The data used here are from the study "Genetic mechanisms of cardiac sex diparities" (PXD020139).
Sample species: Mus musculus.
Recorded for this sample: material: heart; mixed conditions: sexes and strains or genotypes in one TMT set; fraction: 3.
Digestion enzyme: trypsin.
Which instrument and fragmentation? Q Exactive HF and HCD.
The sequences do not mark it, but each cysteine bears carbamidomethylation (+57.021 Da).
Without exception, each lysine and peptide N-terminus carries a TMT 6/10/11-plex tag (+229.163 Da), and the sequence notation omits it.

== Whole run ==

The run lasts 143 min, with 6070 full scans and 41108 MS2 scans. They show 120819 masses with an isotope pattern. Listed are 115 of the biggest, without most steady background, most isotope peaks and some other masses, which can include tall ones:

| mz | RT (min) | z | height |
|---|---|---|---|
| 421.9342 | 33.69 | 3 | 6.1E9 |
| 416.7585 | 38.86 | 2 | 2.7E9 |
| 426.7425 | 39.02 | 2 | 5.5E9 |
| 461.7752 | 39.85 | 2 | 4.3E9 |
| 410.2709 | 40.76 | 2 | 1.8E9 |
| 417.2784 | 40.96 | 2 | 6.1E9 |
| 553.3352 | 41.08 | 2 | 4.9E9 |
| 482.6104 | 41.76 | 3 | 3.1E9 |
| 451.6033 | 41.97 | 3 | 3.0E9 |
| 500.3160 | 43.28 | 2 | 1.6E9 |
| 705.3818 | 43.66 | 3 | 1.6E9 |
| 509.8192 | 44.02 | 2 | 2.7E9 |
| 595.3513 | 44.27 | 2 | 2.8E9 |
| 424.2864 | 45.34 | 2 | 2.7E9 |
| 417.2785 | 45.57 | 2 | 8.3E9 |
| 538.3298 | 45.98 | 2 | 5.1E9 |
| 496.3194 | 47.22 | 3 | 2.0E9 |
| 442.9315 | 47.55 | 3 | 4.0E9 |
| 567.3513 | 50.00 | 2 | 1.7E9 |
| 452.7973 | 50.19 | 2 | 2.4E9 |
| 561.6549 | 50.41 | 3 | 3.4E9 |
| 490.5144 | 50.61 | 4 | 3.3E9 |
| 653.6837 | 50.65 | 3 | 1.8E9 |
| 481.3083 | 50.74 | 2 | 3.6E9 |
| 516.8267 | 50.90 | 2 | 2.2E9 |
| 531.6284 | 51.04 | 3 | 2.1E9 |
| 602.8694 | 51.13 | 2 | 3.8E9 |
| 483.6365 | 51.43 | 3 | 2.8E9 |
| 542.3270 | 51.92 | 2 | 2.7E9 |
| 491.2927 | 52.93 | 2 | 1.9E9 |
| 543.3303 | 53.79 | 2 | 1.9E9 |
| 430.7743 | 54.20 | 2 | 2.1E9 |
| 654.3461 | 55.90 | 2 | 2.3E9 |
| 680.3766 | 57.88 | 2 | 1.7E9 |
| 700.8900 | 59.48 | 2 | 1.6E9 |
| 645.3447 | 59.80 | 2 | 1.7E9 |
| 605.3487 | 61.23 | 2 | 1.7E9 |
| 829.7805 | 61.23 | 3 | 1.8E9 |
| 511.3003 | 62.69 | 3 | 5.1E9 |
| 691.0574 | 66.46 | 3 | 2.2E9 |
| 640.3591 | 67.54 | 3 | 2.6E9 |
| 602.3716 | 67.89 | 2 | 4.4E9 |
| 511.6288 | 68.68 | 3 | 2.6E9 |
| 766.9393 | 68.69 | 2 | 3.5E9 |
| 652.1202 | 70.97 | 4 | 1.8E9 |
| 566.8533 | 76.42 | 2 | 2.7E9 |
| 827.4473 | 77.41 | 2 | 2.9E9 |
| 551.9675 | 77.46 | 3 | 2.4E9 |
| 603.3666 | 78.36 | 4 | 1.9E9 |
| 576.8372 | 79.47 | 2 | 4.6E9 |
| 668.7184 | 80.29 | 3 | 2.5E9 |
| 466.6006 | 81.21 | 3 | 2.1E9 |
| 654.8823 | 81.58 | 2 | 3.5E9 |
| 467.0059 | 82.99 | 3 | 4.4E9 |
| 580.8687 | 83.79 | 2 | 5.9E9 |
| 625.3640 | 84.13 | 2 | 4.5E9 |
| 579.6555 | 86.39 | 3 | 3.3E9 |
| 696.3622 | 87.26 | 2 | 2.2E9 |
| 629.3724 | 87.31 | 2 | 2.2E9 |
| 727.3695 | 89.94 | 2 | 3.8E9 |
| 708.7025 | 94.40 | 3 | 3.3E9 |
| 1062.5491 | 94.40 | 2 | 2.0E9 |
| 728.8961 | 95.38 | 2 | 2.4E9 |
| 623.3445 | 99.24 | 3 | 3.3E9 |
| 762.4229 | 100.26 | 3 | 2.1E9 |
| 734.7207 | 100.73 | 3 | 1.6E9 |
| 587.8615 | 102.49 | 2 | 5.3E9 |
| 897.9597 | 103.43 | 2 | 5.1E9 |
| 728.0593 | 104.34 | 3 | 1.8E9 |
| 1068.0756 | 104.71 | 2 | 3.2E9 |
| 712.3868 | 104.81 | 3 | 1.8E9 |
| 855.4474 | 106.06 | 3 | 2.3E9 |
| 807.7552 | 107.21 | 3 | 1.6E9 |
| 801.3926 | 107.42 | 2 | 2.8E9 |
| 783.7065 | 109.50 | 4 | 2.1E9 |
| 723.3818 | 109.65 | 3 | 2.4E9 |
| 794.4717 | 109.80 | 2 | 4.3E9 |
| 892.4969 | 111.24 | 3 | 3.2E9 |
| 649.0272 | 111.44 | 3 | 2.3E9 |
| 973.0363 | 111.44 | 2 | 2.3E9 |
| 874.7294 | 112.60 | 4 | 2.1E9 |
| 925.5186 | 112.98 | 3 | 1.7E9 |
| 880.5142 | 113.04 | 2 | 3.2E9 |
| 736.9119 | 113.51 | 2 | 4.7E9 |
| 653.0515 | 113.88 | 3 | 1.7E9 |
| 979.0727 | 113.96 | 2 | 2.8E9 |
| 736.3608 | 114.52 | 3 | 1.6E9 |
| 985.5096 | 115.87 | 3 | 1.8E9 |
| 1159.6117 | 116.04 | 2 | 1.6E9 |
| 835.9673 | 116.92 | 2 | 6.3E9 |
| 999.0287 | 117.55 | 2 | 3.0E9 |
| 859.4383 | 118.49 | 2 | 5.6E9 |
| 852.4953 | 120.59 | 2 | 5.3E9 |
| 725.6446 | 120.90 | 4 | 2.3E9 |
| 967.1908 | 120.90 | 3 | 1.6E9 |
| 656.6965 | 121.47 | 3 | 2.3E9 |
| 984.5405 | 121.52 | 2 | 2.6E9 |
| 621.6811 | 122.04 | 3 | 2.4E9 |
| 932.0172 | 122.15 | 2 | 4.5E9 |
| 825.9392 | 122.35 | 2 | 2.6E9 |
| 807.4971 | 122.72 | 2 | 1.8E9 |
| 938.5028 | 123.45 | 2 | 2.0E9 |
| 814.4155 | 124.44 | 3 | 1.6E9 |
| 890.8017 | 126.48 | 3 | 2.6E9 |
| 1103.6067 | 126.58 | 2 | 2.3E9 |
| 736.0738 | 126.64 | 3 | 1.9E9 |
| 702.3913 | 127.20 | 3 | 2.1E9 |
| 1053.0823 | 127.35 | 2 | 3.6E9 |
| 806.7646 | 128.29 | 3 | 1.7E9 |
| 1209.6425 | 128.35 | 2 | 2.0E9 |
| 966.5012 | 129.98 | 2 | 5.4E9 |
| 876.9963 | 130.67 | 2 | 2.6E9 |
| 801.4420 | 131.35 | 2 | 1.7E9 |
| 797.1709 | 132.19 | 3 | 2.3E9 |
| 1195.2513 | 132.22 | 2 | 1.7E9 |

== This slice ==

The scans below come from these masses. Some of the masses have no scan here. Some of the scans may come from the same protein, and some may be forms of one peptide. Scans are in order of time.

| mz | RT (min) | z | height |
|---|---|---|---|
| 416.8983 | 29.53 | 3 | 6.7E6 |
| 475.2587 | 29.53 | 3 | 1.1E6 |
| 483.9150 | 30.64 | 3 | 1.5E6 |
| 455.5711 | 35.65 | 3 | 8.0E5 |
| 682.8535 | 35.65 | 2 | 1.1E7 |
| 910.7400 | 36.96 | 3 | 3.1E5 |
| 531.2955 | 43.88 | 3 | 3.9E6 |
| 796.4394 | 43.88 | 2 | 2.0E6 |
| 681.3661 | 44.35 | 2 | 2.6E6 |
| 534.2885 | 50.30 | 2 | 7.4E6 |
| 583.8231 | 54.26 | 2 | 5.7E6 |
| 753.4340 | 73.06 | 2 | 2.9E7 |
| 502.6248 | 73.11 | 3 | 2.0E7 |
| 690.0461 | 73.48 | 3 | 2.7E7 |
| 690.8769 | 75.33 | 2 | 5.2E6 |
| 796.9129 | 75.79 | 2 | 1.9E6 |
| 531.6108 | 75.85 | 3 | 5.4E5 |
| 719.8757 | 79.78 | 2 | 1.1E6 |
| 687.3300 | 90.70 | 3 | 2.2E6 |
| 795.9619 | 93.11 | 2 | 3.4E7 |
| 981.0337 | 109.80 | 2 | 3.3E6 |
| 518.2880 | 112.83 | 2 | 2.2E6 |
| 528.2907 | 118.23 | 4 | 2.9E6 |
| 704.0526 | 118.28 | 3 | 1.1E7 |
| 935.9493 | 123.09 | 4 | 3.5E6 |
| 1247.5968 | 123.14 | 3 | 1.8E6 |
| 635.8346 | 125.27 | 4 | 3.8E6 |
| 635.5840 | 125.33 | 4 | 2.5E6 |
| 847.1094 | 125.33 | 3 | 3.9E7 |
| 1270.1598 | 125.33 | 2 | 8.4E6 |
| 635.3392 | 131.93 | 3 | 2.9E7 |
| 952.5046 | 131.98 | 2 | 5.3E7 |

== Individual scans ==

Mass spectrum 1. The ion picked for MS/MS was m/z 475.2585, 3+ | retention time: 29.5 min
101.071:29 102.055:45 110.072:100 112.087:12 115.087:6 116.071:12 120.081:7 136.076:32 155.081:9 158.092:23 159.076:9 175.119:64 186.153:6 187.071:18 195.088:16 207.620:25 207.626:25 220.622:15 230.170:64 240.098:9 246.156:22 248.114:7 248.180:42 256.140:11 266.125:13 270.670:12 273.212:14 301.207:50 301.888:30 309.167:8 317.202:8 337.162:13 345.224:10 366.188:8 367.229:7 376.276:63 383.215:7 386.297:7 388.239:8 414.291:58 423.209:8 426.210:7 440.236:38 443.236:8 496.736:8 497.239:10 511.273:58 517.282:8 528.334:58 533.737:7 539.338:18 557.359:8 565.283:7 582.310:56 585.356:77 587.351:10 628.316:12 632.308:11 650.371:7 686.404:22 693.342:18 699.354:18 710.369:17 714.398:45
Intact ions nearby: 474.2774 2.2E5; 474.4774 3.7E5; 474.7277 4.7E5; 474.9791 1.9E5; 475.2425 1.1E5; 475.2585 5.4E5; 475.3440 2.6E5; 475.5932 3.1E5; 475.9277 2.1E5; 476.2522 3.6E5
Identified fragments: 101.071 (imm Q), 102.055 (imm E), 110.072 (imm H), 112.087 (imm R-17), 158.092 (y1-17), 159.076 (GE-28 internal), 175.119 (y1), 187.071 (GE internal), 195.088 (GH internal), 220.622 (y4^2), 230.170 (intact tag), 246.156 (y2), 256.140 (y5^2), 266.125 (AGH internal), 273.212 (a1), 301.207 (b1), 337.162 (AAGH internal), 366.188 (y3-17), 383.215 (y3), 386.297 (a2), 414.291 (b2), 423.209 (y4-17), 440.236 (y4), 496.736 (y10-18^2), 497.239 (y10-18^2 13C), 511.273 (y5), 528.334 (b3), 557.359 (a4), 565.283 (y6-17), 582.310 (y6), 585.356 (b4), 686.404 (a5), 693.342 (y7-17), 710.369 (y7), 714.398 (b5)
Top hit: ALNGEQAAGHAR
P(correct): 99%
Protein: Signal-induced proliferation-associated protein 1 (Sipa1, P46062)

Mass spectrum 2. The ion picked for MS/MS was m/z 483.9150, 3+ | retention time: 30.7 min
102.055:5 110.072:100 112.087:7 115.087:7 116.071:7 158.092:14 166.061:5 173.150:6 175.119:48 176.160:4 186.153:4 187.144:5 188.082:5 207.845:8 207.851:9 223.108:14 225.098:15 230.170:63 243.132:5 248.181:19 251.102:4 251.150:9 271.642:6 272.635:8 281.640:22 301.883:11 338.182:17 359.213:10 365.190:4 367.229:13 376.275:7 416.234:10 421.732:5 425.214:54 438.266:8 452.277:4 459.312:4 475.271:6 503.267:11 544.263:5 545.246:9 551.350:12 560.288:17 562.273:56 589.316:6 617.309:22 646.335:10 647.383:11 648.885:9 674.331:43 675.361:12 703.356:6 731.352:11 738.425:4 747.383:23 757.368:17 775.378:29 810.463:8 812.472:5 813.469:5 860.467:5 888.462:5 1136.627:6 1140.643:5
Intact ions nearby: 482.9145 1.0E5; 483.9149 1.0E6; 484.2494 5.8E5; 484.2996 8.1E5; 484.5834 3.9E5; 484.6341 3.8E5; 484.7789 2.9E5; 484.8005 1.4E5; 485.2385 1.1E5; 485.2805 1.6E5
Identified fragments: 102.055 (imm E), 110.072 (imm H), 112.087 (imm R-17), 158.092 (y1-17), 175.119 (y1), 223.108 (SY-28 internal), 225.098 (HS internal), 230.170 (intact tag), 251.102 (SY internal), 251.150 (LH internal), 272.635 (y4-18^2), 281.640 (y4^2), 338.182 (y2), 359.213 (b1), 416.234 (b2), 425.214 (y3), 475.271 (a3), 503.267 (b3), 544.263 (y4-18), 545.246 (y4-17), 560.288 (b4), 562.273 (y4), 589.316 (a5), 617.309 (b5), 646.335 (a6), 674.331 (b6), 675.361 (y5), 747.383 (a7), 757.368 (b7-18), 775.378 (b7), 860.467 (a8), 888.462 (b8)
Top hit: EGSGGGTLHSYR
P(correct): 99%
Protein: Signal-induced proliferation-associated protein 1 (Sipa1, P46062)

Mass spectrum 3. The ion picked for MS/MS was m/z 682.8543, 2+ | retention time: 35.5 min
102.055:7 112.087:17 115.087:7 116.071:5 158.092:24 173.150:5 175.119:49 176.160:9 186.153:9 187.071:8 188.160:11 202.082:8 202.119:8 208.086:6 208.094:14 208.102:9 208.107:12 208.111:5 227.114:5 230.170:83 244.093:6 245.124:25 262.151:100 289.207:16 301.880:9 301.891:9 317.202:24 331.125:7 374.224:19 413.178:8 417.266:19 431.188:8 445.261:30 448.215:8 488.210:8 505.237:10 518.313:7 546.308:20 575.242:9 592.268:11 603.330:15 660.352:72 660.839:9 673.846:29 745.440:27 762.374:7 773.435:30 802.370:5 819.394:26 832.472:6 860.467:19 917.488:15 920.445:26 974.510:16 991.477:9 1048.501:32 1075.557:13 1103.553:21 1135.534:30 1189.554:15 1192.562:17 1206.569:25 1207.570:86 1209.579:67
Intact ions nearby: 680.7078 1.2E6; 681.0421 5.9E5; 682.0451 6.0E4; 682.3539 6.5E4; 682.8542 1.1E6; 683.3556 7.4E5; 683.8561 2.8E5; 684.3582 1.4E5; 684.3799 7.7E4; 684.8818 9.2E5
Identified fragments: 102.055 (imm E), 112.087 (imm R-17), 158.092 (y1-17), 175.119 (y1), 187.071 (GE internal), 202.082 (SGG internal), 230.170 (intact tag), 244.093 (GGE internal), 245.124 (y2-17), 262.151 (y2), 289.207 (a1), 317.202 (b1), 331.125 (SGGE internal), 374.224 (b2), 417.266 (a3), 431.188 (y4-17), 445.261 (b3), 448.215 (y4), 488.210 (y5-17), 505.237 (y5), 518.313 (a4), 546.308 (b4), 575.242 (y6-17), 592.268 (y6), 603.330 (b5), 660.352 (b6), 673.846 (p-18^2), 745.440 (a7), 762.374 (y8), 773.435 (b7), 802.370 (y9-17), 819.394 (y9), 832.472 (a8), 860.467 (b8), 917.488 (b9), 920.445 (y10), 974.510 (b10), 991.477 (y11), 1048.501 (y12), 1075.557 (a11), 1103.553 (b11)
Top hit: SGATGGLSGGESR
P(correct): 99%
Protein: Centromere protein V (Cenpv, Q9CXS4)

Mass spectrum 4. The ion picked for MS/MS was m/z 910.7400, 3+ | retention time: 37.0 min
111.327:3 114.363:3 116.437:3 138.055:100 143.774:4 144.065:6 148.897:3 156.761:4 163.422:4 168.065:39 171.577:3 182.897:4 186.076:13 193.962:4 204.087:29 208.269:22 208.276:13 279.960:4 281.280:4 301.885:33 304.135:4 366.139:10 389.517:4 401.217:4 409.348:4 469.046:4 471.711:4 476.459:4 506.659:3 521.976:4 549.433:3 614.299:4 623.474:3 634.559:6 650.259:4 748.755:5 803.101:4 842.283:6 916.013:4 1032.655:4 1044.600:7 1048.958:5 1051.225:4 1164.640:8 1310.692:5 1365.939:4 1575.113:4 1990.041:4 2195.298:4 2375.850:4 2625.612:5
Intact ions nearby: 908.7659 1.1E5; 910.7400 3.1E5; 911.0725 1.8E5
Identified fragments: none made
Top hit: unassigned

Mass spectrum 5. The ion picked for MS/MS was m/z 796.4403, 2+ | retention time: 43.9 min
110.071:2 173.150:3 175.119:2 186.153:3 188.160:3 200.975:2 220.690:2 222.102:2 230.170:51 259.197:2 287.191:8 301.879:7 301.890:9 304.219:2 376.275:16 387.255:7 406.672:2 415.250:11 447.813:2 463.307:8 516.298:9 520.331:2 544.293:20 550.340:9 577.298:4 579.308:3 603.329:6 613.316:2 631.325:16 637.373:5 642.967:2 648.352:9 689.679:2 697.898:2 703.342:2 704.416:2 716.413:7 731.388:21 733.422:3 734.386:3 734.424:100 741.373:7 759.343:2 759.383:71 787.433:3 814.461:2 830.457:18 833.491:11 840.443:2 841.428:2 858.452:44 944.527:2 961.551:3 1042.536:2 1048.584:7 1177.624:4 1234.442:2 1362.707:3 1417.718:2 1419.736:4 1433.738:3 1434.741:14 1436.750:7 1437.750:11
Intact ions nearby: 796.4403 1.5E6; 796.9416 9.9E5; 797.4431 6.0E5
Identified fragments: 230.170 (intact tag), 259.197 (a1), 287.191 (b1), 376.275 (y1), 387.255 (a2), 415.250 (b2), 463.307 (y2), 516.298 (a3), 544.293 (b3), 550.340 (y3), 603.329 (a4), 613.316 (b4-18), 631.325 (b4), 637.373 (y4), 716.413 (y5-18), 731.388 (a5), 734.424 (y5), 741.373 (b5-18), 759.383 (b5), 787.433 (p-18^2), 830.457 (a6), 833.491 (y6), 840.443 (b6-18), 841.428 (b6-17), 858.452 (b6), 944.527 (y7-17), 961.551 (y7), 1042.536 (b8), 1048.584 (y8), 1177.624 (y9)
Top hit: GQESQVPSSSK
P(correct): 99%
Protein: Protein phosphatase 1 regulatory subunit 12C (Ppp1r12c, Q3UMT1)

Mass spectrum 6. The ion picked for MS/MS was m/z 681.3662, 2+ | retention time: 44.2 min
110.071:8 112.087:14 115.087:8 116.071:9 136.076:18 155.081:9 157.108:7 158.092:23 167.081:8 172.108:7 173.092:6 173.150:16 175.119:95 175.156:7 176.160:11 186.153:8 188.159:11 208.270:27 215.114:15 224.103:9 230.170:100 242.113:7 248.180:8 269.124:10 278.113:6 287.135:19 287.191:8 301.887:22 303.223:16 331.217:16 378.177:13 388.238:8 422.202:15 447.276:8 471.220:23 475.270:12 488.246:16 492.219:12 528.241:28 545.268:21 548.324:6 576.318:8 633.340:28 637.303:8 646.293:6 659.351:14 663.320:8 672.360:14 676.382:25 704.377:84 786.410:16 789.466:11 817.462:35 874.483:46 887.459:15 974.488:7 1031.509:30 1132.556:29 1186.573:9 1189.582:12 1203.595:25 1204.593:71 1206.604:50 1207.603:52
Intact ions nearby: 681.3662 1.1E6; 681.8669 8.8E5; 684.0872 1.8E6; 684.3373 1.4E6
Identified fragments: 112.087 (imm R-17), 155.081 (GP internal), 157.108 (y1-18), 158.092 (y1-17), 175.119 (y1), 224.103 (GPS-18 internal), 230.170 (intact tag), 242.113 (GPS internal), 287.135 (y2-17), 303.223 (a1), 331.217 (b1), 388.238 (b2), 447.276 (a3), 471.220 (y4-17), 475.270 (b3), 488.246 (y4), 528.241 (y5-17), 545.268 (y5), 548.324 (a4), 576.318 (b4), 633.340 (b5), 672.360 (p-18^2), 676.382 (a6), 704.377 (b6), 786.410 (y8), 789.466 (a7), 817.462 (b7), 874.483 (b8), 887.459 (y9), 974.488 (y10), 1031.509 (y11)
Top hit: TGSTGALGPSER
P(correct): 99%
Protein: Protein phosphatase 1 regulatory subunit 12C (Ppp1r12c, Q3UMT1)

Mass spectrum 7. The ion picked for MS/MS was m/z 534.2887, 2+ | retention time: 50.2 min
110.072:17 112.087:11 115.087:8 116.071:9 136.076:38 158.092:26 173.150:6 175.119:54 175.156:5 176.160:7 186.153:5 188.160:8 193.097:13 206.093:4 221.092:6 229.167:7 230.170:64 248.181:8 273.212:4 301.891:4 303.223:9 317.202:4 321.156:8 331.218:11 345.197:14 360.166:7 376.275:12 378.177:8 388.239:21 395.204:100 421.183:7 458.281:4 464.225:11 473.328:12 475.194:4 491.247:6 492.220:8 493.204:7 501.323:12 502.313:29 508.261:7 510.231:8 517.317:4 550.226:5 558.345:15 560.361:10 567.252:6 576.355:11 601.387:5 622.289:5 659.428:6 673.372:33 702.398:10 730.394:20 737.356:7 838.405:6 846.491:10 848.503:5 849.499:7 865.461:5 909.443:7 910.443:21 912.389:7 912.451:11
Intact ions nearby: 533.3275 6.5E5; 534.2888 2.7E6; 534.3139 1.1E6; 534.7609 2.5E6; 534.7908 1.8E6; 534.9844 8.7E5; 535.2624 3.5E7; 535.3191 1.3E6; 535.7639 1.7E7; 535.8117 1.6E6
Identified fragments: 112.087 (imm R-17), 136.076 (imm Y), 158.092 (y1-17), 175.119 (y1), 193.097 (GY-28 internal), 221.092 (GY internal), 230.170 (intact tag), 303.223 (a1), 321.156 (y2-17), 331.218 (b1), 378.177 (y3-17), 388.239 (b2), 395.204 (y3), 473.328 (a3), 492.220 (y4-18), 493.204 (y4-17), 501.323 (b3), 510.231 (y4), 550.226 (y5-17), 558.345 (b4), 567.252 (y5), 673.372 (b5), 702.398 (a6), 730.394 (b6), 737.356 (y7)
Top hit: TGIGN[Deamidated]GYR
P(correct): 99%
Protein: Plasminogen (Plg, P20918)

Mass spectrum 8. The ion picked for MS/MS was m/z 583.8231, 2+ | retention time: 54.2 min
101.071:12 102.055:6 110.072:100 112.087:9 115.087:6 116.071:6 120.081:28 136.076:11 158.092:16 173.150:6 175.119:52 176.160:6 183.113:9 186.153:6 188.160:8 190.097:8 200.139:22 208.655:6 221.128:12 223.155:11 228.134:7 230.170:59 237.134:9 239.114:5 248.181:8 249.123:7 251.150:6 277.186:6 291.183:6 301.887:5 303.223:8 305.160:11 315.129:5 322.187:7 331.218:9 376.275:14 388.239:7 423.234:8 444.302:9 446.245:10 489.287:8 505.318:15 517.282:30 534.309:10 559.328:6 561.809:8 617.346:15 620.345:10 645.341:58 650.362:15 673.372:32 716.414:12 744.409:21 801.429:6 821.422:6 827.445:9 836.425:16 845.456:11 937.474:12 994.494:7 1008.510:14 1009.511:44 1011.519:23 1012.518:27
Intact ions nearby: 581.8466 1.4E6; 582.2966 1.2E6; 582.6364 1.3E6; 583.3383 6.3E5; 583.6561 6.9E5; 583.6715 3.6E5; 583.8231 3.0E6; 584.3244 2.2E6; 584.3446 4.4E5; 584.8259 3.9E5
Identified fragments: 101.071 (imm Q), 102.055 (imm E), 112.087 (imm R-17), 120.081 (imm F), 158.092 (y1-17), 175.119 (y1), 230.170 (intact tag), 303.223 (a1), 305.160 (y2-17), 315.129 (GEQ internal), 322.187 (y2), 331.218 (b1), 388.239 (b2), 423.234 (y3), 489.287 (a3), 517.282 (b3), 617.346 (a4), 645.341 (b4), 650.362 (y5), 716.414 (a5), 744.409 (b5), 827.445 (b6-18), 836.425 (y7), 845.456 (b6)
Top hit: TGEQVTFR
P(correct): 99%
Protein: Complement factor H (Cfh, P06909)

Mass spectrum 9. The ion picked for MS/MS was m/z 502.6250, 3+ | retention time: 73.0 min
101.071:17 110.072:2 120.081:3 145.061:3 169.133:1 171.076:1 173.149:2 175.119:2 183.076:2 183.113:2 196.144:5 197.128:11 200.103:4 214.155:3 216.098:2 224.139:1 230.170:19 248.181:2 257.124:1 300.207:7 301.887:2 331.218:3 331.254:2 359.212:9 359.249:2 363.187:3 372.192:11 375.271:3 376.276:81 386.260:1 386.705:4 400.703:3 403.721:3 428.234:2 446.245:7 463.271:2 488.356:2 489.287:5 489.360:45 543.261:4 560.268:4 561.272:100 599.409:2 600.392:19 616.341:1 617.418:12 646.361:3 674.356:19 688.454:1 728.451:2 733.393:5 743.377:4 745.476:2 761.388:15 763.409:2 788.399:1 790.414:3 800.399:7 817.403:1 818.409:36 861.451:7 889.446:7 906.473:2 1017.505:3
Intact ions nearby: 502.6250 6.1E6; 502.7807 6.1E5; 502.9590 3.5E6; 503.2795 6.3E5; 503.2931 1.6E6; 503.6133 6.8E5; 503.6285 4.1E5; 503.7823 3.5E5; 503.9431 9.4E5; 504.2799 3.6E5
Identified fragments: 101.071 (imm Q), 145.061 (SG internal), 200.103 (AQ internal), 216.098 (SGA internal), 230.170 (intact tag), 257.124 (GAQ internal), 331.218 (a1), 359.212 (b1), 359.249 (y1-17), 376.276 (y1), 428.234 (b2-18), 446.245 (b2), 489.360 (y2), 543.261 (b3-18), 561.272 (b3), 599.409 (y3-18), 600.392 (y3-17), 617.418 (y3), 646.361 (a4), 674.356 (b4), 688.454 (y4), 728.451 (y5-17), 733.393 (a5), 743.377 (b5-18), 745.476 (y5), 761.388 (b5), 790.414 (a6), 800.399 (b6-18), 818.409 (b6), 861.451 (a7), 889.446 (b7), 1017.505 (b8)
Top hit: ESDLSGAQIK
P(correct): 99%
Protein: Lamin-B1 (Lmnb1, P14733)

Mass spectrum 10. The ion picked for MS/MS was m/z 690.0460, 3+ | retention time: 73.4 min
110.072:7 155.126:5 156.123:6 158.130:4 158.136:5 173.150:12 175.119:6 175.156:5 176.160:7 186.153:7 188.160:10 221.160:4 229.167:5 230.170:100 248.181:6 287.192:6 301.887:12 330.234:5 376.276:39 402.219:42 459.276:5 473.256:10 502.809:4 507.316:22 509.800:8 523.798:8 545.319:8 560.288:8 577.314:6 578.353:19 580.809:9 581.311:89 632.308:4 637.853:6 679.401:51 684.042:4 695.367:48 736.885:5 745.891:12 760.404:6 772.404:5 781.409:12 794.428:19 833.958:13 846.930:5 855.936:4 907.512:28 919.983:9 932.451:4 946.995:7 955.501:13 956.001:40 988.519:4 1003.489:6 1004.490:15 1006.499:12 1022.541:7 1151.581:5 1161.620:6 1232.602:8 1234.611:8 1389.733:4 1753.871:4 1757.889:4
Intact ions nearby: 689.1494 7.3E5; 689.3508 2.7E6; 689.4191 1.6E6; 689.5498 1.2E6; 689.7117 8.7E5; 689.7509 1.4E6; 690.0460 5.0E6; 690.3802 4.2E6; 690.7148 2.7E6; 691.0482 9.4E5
Identified fragments: 230.170 (intact tag), 287.192 (b1), 376.276 (y1), 402.219 (b2), 459.276 (b5^2), 473.256 (b3), 507.316 (y2), 523.798 (b6^2), 560.288 (b4), 578.353 (y3), 581.311 (b7^2), 637.853 (b8^2), 679.401 (y4), 684.042 (p-18^3), 695.367 (b9^2), 736.885 (b10-18^2), 745.891 (b10^2), 772.404 (b11-18^2), 781.409 (b11^2), 794.428 (y5), 833.958 (y11^2), 846.930 (b12^2), 907.512 (y6), 1022.541 (y7), 1151.581 (y8), 1161.620 (b7), 1389.733 (b9)
Top hit: GDASKEDIDTAMK
P(correct): 99%
Protein: Hydroxyacyl-coenzyme A dehydrogenase, mitochondrial (Hadh, Q61425)

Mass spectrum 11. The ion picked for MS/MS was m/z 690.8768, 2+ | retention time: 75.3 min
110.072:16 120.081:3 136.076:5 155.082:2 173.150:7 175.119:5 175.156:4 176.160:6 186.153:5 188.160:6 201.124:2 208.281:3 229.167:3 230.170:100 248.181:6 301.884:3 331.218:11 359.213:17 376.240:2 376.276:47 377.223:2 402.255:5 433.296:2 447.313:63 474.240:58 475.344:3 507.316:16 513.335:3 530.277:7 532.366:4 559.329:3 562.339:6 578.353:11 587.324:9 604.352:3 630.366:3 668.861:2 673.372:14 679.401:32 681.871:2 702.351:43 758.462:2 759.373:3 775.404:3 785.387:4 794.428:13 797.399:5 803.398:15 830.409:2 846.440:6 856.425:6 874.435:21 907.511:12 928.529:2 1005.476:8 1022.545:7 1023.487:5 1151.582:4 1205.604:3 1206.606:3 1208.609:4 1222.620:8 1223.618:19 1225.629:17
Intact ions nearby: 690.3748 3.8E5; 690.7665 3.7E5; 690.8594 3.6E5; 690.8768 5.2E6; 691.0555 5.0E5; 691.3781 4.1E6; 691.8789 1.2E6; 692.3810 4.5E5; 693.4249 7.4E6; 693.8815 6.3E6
Against scan 10, the neutral mass is about 687.38 Da lighter. Shared peaks include scan 10's y1, y2, y3, y4, y5, y6 and y7. Shifted by that mass: scan 10's b7 to 474.240 (b2 here), b9 to 702.351 (b4 here).
Identified fragments: 230.170 (intact tag), 331.218 (a1), 359.213 (b1), 376.276 (y1), 474.240 (b2), 507.316 (y2), 559.329 (a3), 578.353 (y3), 587.324 (b3), 679.401 (y4), 681.871 (p-18^2), 702.351 (b4), 775.404 (a5), 785.387 (b5-18), 794.428 (y5), 803.398 (b5), 846.440 (a6), 856.425 (b6-18), 874.435 (b6), 907.511 (y6), 1005.476 (b7), 1022.545 (y7)
Top hit: EDIDTAMK
P(correct): 99%
Protein: Hydroxyacyl-coenzyme A dehydrogenase, mitochondrial (Hadh, Q61425)

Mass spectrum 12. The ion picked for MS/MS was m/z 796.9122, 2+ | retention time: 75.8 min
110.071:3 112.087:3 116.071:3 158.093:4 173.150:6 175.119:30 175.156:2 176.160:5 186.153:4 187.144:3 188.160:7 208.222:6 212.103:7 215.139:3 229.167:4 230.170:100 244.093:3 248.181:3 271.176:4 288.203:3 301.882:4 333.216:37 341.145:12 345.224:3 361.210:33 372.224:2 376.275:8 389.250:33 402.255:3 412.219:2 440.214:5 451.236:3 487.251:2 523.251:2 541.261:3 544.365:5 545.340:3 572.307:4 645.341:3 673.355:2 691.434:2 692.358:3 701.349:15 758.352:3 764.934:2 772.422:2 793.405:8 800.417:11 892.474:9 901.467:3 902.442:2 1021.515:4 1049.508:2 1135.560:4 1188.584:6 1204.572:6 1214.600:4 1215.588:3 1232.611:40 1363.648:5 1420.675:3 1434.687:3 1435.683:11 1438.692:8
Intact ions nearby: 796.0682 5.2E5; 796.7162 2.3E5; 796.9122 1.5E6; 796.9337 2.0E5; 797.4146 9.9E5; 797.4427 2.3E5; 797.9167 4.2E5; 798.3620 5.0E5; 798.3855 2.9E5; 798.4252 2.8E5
Identified fragments: 112.087 (imm R-17), 158.093 (y1-17), 175.119 (y1), 187.144 (TI-28 internal), 212.103 (PN internal), 215.139 (TI internal), 230.170 (intact tag), 244.093 (NE internal), 271.176 (y2-17), 288.203 (y2), 333.216 (a1), 341.145 (PNE internal), 361.210 (b1), 372.224 (y3-17), 389.250 (y3), 440.214 (PNEV internal), 487.251 (y4-17), 541.261 (PNEVT internal), 572.307 (b3), 673.355 (a4), 692.358 (y6), 701.349 (b4), 772.422 (a5), 793.405 (y7), 800.417 (b5), 892.474 (y8), 901.467 (b6), 1021.515 (y9), 1135.560 (y10), 1204.572 (b9), 1214.600 (y11-18), 1215.588 (y11-17), 1232.611 (y11)
Top hit: MPNEVTSTDTIR
P(correct): 99%
Protein: Sickle tail protein (Skt, A2AQ25)

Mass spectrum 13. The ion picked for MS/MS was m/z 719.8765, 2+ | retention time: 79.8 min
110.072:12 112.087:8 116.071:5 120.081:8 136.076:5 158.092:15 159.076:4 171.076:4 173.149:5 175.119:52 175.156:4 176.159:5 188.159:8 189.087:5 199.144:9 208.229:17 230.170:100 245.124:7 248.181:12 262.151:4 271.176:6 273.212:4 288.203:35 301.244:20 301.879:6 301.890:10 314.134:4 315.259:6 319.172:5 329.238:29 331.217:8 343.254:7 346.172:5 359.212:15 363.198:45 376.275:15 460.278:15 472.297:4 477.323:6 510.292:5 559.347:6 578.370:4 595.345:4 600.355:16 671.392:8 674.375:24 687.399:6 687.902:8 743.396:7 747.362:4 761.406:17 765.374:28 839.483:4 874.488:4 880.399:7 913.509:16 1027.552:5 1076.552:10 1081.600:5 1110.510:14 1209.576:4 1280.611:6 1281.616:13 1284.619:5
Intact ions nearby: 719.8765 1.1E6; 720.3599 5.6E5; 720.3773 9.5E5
Identified fragments: 112.087 (imm R-17), 158.092 (y1-17), 171.076 (TS-18 internal), 175.119 (y1), 189.087 (TS internal), 230.170 (intact tag), 245.124 (y2-17), 262.151 (y2), 301.244 (a1), 329.238 (b1), 346.172 (y3-17), 363.198 (y3), 460.278 (b2), 559.347 (b3), 674.375 (b4), 743.396 (b5-18), 747.362 (y7-18), 761.406 (b5), 765.374 (y7), 874.488 (b6), 880.399 (y8), 1076.552 (b8), 1110.510 (y10)
Top hit: VMVDSISDTSR
P(correct): 99%
Protein: Sickle tail protein (Skt, A2AQ25)

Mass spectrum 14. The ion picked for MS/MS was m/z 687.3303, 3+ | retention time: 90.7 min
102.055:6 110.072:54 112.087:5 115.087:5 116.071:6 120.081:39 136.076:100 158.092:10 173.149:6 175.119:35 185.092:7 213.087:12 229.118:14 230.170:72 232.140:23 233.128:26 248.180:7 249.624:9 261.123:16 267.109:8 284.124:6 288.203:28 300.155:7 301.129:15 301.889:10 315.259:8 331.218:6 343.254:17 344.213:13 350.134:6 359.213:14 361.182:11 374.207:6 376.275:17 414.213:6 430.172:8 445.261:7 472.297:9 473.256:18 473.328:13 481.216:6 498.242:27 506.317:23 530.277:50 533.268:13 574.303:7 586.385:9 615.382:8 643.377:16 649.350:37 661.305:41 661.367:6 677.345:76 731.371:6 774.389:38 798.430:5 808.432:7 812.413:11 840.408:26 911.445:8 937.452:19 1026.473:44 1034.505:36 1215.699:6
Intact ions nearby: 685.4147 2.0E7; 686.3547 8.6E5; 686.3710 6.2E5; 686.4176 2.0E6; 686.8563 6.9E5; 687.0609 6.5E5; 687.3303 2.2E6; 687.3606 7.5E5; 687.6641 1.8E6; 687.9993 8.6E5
Identified fragments: 102.055 (imm E), 110.072 (imm H), 112.087 (imm R-17), 120.081 (imm F), 136.076 (imm Y), 158.092 (y1-17), 175.119 (y1), 185.092 (DP-28 internal), 213.087 (DP internal), 230.170 (intact tag), 232.140 (y2), 233.128 (PY-28 internal), 249.624 (y4^2), 261.123 (PY internal), 267.109 (HE internal), 284.124 (ADP internal), 301.129 (YH internal), 344.213 (b1), 350.134 (YAD internal), 361.182 (y3), 374.207 (PYL internal), 414.213 (LYH internal), 430.172 (YHE internal), 445.261 (a2), 473.256 (b2), 481.216 (y4-17), 498.242 (y4), 530.277 (b3), 649.350 (a4), 661.305 (y5), 677.345 (b4), 774.389 (y6), 812.413 (a5), 840.408 (b5), 911.445 (b6), 937.452 (y7), 1026.473 (b7), 1034.505 (y8)
Top hit: NEGFYADPYLYHEGR
P(correct): 99%
Protein: Sickle tail protein (Skt, A2AQ25)

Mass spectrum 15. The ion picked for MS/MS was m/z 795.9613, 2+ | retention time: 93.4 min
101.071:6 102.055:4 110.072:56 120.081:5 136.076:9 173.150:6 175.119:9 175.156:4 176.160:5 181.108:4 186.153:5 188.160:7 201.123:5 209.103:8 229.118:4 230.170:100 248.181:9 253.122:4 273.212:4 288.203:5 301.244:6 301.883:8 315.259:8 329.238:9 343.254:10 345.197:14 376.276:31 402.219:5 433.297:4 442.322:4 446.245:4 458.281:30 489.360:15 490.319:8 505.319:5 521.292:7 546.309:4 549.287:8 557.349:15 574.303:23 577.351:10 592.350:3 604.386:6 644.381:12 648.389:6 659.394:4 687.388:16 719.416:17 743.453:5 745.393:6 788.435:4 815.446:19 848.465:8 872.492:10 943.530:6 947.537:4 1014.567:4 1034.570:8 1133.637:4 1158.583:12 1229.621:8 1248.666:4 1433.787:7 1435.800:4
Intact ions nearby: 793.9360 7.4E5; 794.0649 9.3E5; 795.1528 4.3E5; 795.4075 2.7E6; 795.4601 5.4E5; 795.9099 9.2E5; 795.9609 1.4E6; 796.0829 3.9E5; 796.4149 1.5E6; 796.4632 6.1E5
Identified fragments: 102.055 (imm E), 230.170 (intact tag), 315.259 (a1), 343.254 (b1), 376.276 (y1), 433.297 (y2), 458.281 (b2), 490.319 (y3), 557.349 (b3), 577.351 (y4), 644.381 (b4), 648.389 (y5), 743.453 (b5), 848.465 (y7), 872.492 (b6), 943.530 (b7), 947.537 (y8), 1014.567 (b8), 1034.570 (y9), 1133.637 (y10), 1248.666 (y11)
Top hit: IDVSVEAASGGK
P(correct): 99%
Protein: Dihydrolipoyl dehydrogenase, mitochondrial (Dld, O08749)

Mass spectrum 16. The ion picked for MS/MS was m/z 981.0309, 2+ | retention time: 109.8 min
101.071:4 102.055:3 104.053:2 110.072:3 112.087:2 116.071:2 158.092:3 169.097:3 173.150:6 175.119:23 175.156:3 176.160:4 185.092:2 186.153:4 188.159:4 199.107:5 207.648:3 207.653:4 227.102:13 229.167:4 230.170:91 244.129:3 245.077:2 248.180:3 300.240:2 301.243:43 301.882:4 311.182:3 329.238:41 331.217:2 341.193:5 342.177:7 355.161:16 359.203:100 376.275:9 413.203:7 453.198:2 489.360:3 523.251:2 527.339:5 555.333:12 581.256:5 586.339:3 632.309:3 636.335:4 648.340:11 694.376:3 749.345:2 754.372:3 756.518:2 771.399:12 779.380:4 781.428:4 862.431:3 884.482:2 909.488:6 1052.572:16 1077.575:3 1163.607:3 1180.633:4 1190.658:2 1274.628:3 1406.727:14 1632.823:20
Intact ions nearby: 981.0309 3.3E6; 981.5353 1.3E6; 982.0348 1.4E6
Identified fragments: 101.071 (imm Q), 102.055 (imm E), 112.087 (imm R-17), 158.092 (y1-17), 169.097 (PA internal), 175.119 (y1), 185.092 (PS internal), 199.107 (PE-28 internal), 227.102 (PE internal), 230.170 (intact tag), 301.243 (a1), 329.238 (b1), 341.193 (y3-18), 342.177 (y3-17), 355.161 (PEQ internal), 359.203 (y3), 413.203 (PSLD internal), 453.198 (PEPE internal), 523.251 (PEQPA internal), 527.339 (a3), 555.333 (b3), 581.256 (PEPEQ internal), 636.335 (PEQPAL internal), 754.372 (y7-17), 771.399 (y7), 781.428 (b5), 884.482 (y8), 909.488 (b6), 1052.572 (y10), 1077.575 (b8), 1163.607 (y11-17), 1180.633 (y11), 1190.658 (b9), 1406.727 (y13), 1632.823 (y15)
Top hit: VPEPEQPALPSLDPSR
P(correct): 99%
Protein: Protein phosphatase 1 regulatory subunit 12C (Ppp1r12c, Q3UMT1)

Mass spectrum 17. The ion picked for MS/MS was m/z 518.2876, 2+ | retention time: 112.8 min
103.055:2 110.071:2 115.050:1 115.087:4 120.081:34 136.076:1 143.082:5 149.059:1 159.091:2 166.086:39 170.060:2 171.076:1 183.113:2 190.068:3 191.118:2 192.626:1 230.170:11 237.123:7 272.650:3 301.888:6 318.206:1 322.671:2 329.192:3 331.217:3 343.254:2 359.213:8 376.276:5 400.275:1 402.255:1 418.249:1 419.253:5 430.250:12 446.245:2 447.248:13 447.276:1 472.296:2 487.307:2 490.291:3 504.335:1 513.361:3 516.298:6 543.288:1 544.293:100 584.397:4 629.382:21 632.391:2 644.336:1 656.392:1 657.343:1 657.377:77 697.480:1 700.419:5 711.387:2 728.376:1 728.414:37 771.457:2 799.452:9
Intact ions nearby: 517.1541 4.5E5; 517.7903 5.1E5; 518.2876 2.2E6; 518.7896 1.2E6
Identified fragments: 115.087 (AA-28 internal), 120.081 (imm F), 143.082 (AA internal), 166.086 (y1), 230.170 (intact tag), 237.123 (y2), 331.217 (a1), 359.213 (b1), 402.255 (a2), 430.250 (b2), 516.298 (a3), 544.293 (b3), 629.382 (a4), 657.377 (b4), 700.419 (a5), 711.387 (b5-17), 728.414 (b5), 771.457 (a6), 799.452 (b6)
Top hit: EANLAAAF
P(correct): 99%
Protein: Dihydrolipoyl dehydrogenase, mitochondrial (Dld, O08749)

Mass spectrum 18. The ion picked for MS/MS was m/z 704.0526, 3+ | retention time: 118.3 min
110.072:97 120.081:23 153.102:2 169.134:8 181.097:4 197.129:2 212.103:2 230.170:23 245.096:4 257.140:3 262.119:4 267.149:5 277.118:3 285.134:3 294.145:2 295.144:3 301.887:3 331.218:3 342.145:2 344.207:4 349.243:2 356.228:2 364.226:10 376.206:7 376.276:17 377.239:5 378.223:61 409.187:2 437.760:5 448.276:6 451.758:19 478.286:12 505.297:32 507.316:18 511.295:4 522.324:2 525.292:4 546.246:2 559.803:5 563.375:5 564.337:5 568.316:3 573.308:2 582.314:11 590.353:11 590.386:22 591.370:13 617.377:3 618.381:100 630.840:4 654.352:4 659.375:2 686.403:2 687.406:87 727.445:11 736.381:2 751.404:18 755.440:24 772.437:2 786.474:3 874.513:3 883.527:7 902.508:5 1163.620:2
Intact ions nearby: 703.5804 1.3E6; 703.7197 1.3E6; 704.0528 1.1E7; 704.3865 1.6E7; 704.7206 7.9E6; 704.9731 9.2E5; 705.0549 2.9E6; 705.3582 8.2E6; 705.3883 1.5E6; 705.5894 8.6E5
Identified fragments: 110.072 (imm H), 120.081 (imm F), 169.134 (PV-28 internal), 197.129 (PV internal), 212.103 (NP internal), 230.170 (intact tag), 245.096 (PM[Oxidation] internal), 257.140 (HF-28 internal), 262.119 (FN internal), 267.149 (FF-28 internal), 285.134 (HF internal), 295.144 (FF internal), 344.207 (y4-64^2), 349.243 (a1), 376.206 (y4^2), 376.276 (y1), 377.239 (b1), 378.223 (b5^2), 409.187 (FFN internal), 448.276 (b2), 451.758 (b6^2), 505.297 (b3), 507.316 (y2), 525.292 (b7^2), 546.246 (HFFN internal), 573.308 (b8-18^2), 582.314 (b8^2), 590.353 (y3-64), 590.386 (a4), 618.381 (b4), 630.840 (b9^2), 654.352 (y3), 687.406 (y4-64), 727.445 (a5), 751.404 (y4), 755.440 (b5), 786.474 (y5-64), 874.513 (a6), 883.527 (y6-64), 902.508 (b6), 1163.620 (b8)
Top hit: FAGLHFFNPVPM[Oxidation]MK
P(correct): 98%
Protein: Hydroxyacyl-coenzyme A dehydrogenase, mitochondrial (Hadh, Q61425)

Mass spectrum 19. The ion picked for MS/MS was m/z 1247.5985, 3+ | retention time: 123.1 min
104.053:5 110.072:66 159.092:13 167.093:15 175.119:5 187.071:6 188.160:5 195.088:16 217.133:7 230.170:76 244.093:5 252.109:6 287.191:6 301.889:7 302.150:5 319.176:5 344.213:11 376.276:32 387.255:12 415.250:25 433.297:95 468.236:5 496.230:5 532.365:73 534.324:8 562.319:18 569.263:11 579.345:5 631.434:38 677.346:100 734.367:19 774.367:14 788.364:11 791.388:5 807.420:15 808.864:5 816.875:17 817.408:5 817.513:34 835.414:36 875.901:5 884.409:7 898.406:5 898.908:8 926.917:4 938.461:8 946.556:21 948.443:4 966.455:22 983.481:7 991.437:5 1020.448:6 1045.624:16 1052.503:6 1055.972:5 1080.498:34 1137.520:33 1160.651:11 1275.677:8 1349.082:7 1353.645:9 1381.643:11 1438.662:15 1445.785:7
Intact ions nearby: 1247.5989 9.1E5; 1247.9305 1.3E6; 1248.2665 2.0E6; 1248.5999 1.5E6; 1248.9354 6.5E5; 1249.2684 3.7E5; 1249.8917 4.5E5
Identified fragments: 104.053 (imm M), 110.072 (imm H), 159.092 (imm W), 167.093 (GH-28 internal), 187.071 (GE internal), 195.088 (GH internal), 230.170 (intact tag), 244.093 (GEG internal), 252.109 (GHG internal), 287.191 (b1), 302.150 (GPF internal), 344.213 (b2), 376.276 (y1), 387.255 (a3), 415.250 (b3), 433.297 (y2), 496.230 (PFGHG internal), 532.365 (y3), 534.324 (a4), 562.319 (b4), 631.434 (y4), 677.346 (b5), 734.367 (b6), 788.364 (b14^2), 807.420 (y13-18^2), 816.875 (b15^2), 817.408 (b7-18), 817.513 (y5), 835.414 (b7), 898.406 (b16^2), 898.908 (b16^2 13C), 926.917 (b17^2), 938.461 (a8), 946.556 (y6), 948.443 (b8-18), 966.455 (b8), 991.437 (b18^2), 1045.624 (y7), 1052.503 (a9), 1080.498 (b9), 1137.520 (b10), 1160.651 (y8), 1275.677 (y9), 1353.645 (a12), 1381.643 (b12), 1438.662 (b13), 1445.785 (y11)
Top hit: GGAFDGTMNGPFGHGYGEGAGEGIDDVEWVVGK
P(correct): 99%
Protein: EH domain-containing protein 1 (Ehd1, Q9WVK4)

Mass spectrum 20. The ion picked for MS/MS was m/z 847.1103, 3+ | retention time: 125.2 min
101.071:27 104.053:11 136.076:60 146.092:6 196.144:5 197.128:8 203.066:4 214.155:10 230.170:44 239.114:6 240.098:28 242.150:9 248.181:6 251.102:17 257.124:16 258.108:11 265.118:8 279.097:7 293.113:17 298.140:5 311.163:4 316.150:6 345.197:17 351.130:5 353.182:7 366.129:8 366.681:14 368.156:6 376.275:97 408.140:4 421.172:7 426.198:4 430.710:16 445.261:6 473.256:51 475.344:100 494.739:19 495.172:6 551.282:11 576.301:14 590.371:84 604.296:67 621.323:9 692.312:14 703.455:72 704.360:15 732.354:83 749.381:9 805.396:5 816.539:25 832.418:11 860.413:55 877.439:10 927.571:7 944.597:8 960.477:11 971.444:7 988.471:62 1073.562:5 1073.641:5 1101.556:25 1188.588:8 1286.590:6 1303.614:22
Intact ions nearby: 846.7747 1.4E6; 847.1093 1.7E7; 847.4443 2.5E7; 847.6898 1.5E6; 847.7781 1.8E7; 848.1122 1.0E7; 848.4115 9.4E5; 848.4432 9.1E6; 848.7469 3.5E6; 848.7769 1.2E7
Identified fragments: 101.071 (imm Q), 104.053 (imm M), 136.076 (imm Y), 203.066 (SD internal), 214.155 (QL-28 internal), 230.170 (intact tag), 240.098 (EQ-18 internal), 242.150 (QL internal), 251.102 (DY-28 internal), 257.124 (QQ internal), 258.108 (EQ internal), 265.118 (YE-28 internal), 279.097 (DY internal), 293.113 (YE internal), 298.140 (LSD-18 internal), 316.150 (LSD internal), 345.197 (b1), 366.129 (SDY internal), 376.275 (y1), 408.140 (DYE internal), 421.172 (YEQ internal), 445.261 (a2), 473.256 (b2), 475.344 (y2), 495.172 (SDYE internal), 576.301 (a3), 590.371 (y3), 604.296 (b3), 703.455 (y4), 704.360 (a4), 732.354 (b4), 816.539 (y5), 832.418 (a5), 860.413 (b5), 927.571 (y6-17), 944.597 (y6), 960.477 (a6), 971.444 (b6-17), 988.471 (b6), 1073.562 (a7), 1073.641 (y7), 1101.556 (b7), 1188.588 (b8), 1286.590 (b9-17), 1303.614 (b9)
Top hit: DQMQQQLSDYEQLLDVK
P(correct): 99%
Protein: Lamin-B1 (Lmnb1, P14733)

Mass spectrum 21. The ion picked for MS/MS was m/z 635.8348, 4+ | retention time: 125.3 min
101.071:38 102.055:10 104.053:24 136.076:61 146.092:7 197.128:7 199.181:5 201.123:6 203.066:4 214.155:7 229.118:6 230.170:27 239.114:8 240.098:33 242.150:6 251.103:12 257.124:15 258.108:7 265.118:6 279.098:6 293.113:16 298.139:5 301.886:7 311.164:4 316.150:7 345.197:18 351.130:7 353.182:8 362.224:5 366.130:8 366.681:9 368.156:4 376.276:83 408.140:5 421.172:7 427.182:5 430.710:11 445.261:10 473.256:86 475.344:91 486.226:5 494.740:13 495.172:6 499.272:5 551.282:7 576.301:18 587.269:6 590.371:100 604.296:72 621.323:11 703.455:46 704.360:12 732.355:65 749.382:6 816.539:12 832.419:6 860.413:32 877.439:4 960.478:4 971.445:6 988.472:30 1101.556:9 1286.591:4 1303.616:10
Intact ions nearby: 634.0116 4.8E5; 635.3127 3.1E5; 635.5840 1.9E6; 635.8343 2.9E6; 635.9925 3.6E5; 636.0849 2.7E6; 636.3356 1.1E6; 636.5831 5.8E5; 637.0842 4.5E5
Identified fragments: 101.071 (imm Q), 102.055 (imm E), 104.053 (imm M), 136.076 (imm Y), 201.123 (LS internal), 203.066 (SD internal), 214.155 (QL-28 internal), 229.118 (LD internal), 230.170 (intact tag), 240.098 (EQ-18 internal), 242.150 (QL internal), 251.103 (DY-28 internal), 257.124 (QQ internal), 258.108 (EQ internal), 265.118 (YE-28 internal), 279.098 (DY internal), 293.113 (YE internal), 298.139 (LSD-18 internal), 316.150 (LSD internal), 345.197 (b1), 366.130 (SDY internal), 376.276 (y1), 408.140 (DYE internal), 421.172 (YEQ internal), 445.261 (a2), 473.256 (b2), 475.344 (y2), 495.172 (SDYE internal), 576.301 (a3), 587.269 (b3-17), 590.371 (y3), 604.296 (b3), 703.455 (y4), 704.360 (a4), 732.355 (b4), 816.539 (y5), 832.419 (a5), 860.413 (b5), 960.478 (a6), 971.445 (b6-17), 988.472 (b6), 1101.556 (b7), 1286.591 (b9-17), 1303.616 (b9)
Top hit: DQMQQQLSDYEQLLDVK picked at isotope +1
P(correct): 99%
Protein: Lamin-B1 (Lmnb1, P14733)

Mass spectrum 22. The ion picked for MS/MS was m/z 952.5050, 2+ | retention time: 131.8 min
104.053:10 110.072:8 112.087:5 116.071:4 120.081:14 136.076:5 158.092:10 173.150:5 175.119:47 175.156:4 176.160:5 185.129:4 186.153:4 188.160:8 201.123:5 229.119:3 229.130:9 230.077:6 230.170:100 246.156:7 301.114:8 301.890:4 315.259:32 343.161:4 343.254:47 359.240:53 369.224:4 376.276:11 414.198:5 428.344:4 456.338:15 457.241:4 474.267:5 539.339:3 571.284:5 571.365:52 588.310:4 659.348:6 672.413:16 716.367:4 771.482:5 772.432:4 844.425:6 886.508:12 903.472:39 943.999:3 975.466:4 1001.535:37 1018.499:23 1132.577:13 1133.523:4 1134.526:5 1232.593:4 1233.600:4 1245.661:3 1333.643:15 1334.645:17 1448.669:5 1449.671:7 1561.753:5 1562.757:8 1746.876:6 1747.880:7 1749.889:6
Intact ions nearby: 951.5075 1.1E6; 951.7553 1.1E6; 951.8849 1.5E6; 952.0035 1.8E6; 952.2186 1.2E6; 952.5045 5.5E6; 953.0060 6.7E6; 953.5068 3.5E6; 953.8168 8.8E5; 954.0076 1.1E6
Identified fragments: 104.053 (imm M), 112.087 (imm R-17), 158.092 (y1-17), 175.119 (y1), 185.129 (LA internal), 201.123 (TV internal), 229.119 (LD internal), 229.130 (y2-17), 230.077 (ND internal), 230.170 (intact tag), 246.156 (y2), 301.114 (AND internal), 315.259 (a1), 343.161 (NDI internal), 343.254 (b1), 359.240 (y3), 414.198 (LAND internal), 428.344 (a2), 456.338 (b2), 457.241 (y4-17), 474.267 (y4), 571.284 (y5-17), 571.365 (b3), 588.310 (y5), 659.348 (y6), 672.413 (b4), 771.482 (b5), 772.432 (y7), 886.508 (b6), 903.472 (y8), 943.999 (p-17^2), 1001.535 (b7), 1018.499 (y9), 1132.577 (b8), 1133.523 (y10), 1134.526 (y10 13C), 1232.593 (y11), 1233.600 (y11 13C), 1245.661 (b9), 1333.643 (y12), 1334.645 (y12 13C), 1448.669 (y13), 1449.671 (y13 13C), 1561.753 (y14), 1562.757 (y14 13C)
Top hit: LLDTVDDMLANDIAR
P(correct): 99%
Protein: EH domain-containing protein 1 (Ehd1, Q9WVK4)

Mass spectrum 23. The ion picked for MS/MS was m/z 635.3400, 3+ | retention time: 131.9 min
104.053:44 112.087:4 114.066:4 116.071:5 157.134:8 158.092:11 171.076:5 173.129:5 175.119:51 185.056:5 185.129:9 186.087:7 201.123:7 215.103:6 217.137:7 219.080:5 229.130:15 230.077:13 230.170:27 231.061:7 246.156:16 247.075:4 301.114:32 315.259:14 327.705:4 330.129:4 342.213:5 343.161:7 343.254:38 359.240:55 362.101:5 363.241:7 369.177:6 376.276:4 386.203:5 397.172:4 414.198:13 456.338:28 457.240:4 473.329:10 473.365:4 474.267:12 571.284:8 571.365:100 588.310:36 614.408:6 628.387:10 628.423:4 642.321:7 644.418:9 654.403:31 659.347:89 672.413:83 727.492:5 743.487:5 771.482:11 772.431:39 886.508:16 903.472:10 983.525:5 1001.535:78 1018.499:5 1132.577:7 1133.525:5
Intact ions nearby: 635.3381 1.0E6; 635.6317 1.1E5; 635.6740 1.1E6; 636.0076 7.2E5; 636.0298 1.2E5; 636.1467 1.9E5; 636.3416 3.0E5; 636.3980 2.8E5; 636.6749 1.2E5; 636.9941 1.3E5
The same neutral mass as scan 22, at another charge and at about the same time. Shared peaks include scan 22's y3, y4, y5, y6, y7, y8, y9 and y10.
Identified fragments: 104.053 (imm M), 112.087 (imm R-17), 157.134 (LA-28 internal), 158.092 (y1-17), 173.129 (TV-28 internal), 175.119 (y1), 185.129 (LA internal), 186.087 (AN internal), 201.123 (TV internal), 215.103 (VD internal), 219.080 (DM-28 internal), 229.130 (y2-17), 230.077 (ND internal), 230.170 (intact tag), 231.061 (DD internal), 246.156 (y2), 247.075 (DM internal), 301.114 (AND internal), 315.259 (a1), 330.129 (VDD internal), 342.213 (y3-17), 343.161 (NDI internal), 343.254 (b1), 359.240 (y3), 362.101 (DDM internal), 414.198 (LAND internal), 456.338 (b2), 457.240 (y4-17), 474.267 (y4), 571.284 (y5-17), 571.365 (b3), 588.310 (y5), 642.321 (y6-17), 644.418 (a4), 654.403 (b4-18), 659.347 (y6), 672.413 (b4), 743.487 (a5), 771.482 (b5), 772.431 (y7), 886.508 (b6), 903.472 (y8), 983.525 (b7-18), 1001.535 (b7), 1018.499 (y9), 1132.577 (b8), 1133.525 (y10)
Top hit: LLDTVDDMLANDIAR
P(correct): 99%
Protein: EH domain-containing protein 1 (Ehd1, Q9WVK4)

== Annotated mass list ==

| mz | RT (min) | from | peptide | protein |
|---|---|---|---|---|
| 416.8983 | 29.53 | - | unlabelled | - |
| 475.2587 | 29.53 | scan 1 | ALNGEQAAGHAR | Sipa1 |
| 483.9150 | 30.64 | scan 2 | EGSGGGTLHSYR | Sipa1 |
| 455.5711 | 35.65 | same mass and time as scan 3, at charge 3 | SGATGGLSGGESR | Cenpv |
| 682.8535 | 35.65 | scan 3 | SGATGGLSGGESR | Cenpv |
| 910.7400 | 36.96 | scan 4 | unlabelled | - |
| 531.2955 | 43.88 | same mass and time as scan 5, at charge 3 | GQESQVPSSSK | Ppp1r12c |
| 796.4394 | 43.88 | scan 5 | GQESQVPSSSK | Ppp1r12c |
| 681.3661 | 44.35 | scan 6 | TGSTGALGPSER | Ppp1r12c |
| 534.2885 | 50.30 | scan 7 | TGIGN[Deamidated]GYR | Plg |
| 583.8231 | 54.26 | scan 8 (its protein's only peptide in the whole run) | TGEQVTFR | Cfh (rests on one peptide) |
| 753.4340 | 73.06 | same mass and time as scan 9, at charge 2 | ESDLSGAQIK | Lmnb1 |
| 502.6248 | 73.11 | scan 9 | ESDLSGAQIK | Lmnb1 |
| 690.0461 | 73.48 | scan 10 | GDASKEDIDTAMK | Hadh |
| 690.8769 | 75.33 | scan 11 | EDIDTAMK | Hadh |
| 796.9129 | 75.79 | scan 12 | MPNEVTSTDTIR | Skt |
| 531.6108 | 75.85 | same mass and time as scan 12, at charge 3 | MPNEVTSTDTIR | Skt |
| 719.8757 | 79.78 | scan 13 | VMVDSISDTSR | Skt |
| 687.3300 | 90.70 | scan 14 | NEGFYADPYLYHEGR | Skt |
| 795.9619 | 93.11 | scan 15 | IDVSVEAASGGK | Dld |
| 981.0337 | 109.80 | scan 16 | VPEPEQPALPSLDPSR | Ppp1r12c |
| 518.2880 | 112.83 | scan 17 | EANLAAAF | Dld |
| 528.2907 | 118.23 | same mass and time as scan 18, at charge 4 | FAGLHFFNPVPM[Oxidation]MK | Hadh |
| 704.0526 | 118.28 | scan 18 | FAGLHFFNPVPM[Oxidation]MK | Hadh |
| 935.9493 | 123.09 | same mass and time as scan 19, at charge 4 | GGAFDGTMNGPFGHGYGEGAGEGIDDVEWVVGK | Ehd1 |
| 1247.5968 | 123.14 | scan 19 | GGAFDGTMNGPFGHGYGEGAGEGIDDVEWVVGK | Ehd1 |
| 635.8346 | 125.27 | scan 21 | DQMQQQLSDYEQLLDVK picked at isotope +1 | Lmnb1 |
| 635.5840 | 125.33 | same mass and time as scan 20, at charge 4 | DQMQQQLSDYEQLLDVK | Lmnb1 |
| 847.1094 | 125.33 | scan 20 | DQMQQQLSDYEQLLDVK | Lmnb1 |
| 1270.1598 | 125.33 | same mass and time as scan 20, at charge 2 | DQMQQQLSDYEQLLDVK | Lmnb1 |
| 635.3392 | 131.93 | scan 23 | LLDTVDDMLANDIAR | Ehd1 |
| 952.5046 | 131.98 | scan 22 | LLDTVDDMLANDIAR | Ehd1 |

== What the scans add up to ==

- Scans 1 and 2: 2 peptides of Signal-induced proliferation-associated protein 1 (Sipa1, P46062). These scans cover residues 247-258 and 506-517 of its 1037 residues.
- Scans 5, 6 and 16: 3 peptides of Protein phosphatase 1 regulatory subunit 12C (Ppp1r12c, Q3UMT1). These scans cover residues 333-343, 429-440 and 578-593 of its 782 residues.
- Scans 9, 20 and 21: 2 peptides of Lamin-B1 (Lmnb1, P14733). These scans cover residues 126-135 and 352-368 of its 588 residues.
- Scans 10, 11 and 18: 3 peptides of Hydroxyacyl-coenzyme A dehydrogenase, mitochondrial (Hadh, Q61425). These scans cover residues 166-179 and 237-249 of its 314 residues.
- Scans 12, 13 and 14: 3 peptides of Sickle tail protein (Skt, A2AQ25). These scans cover residues 200-211, 389-403 and 1223-1233 of its 1946 residues.
- Scans 15 and 17: 2 peptides of Dihydrolipoyl dehydrogenase, mitochondrial (Dld, O08749). These scans cover residues 289-300 and 496-503 of its 509 residues.
- Scans 19, 22 and 23: 2 peptides of EH domain-containing protein 1 (Ehd1, Q9WVK4). These scans cover residues 378-392 and 411-443 of its 534 residues.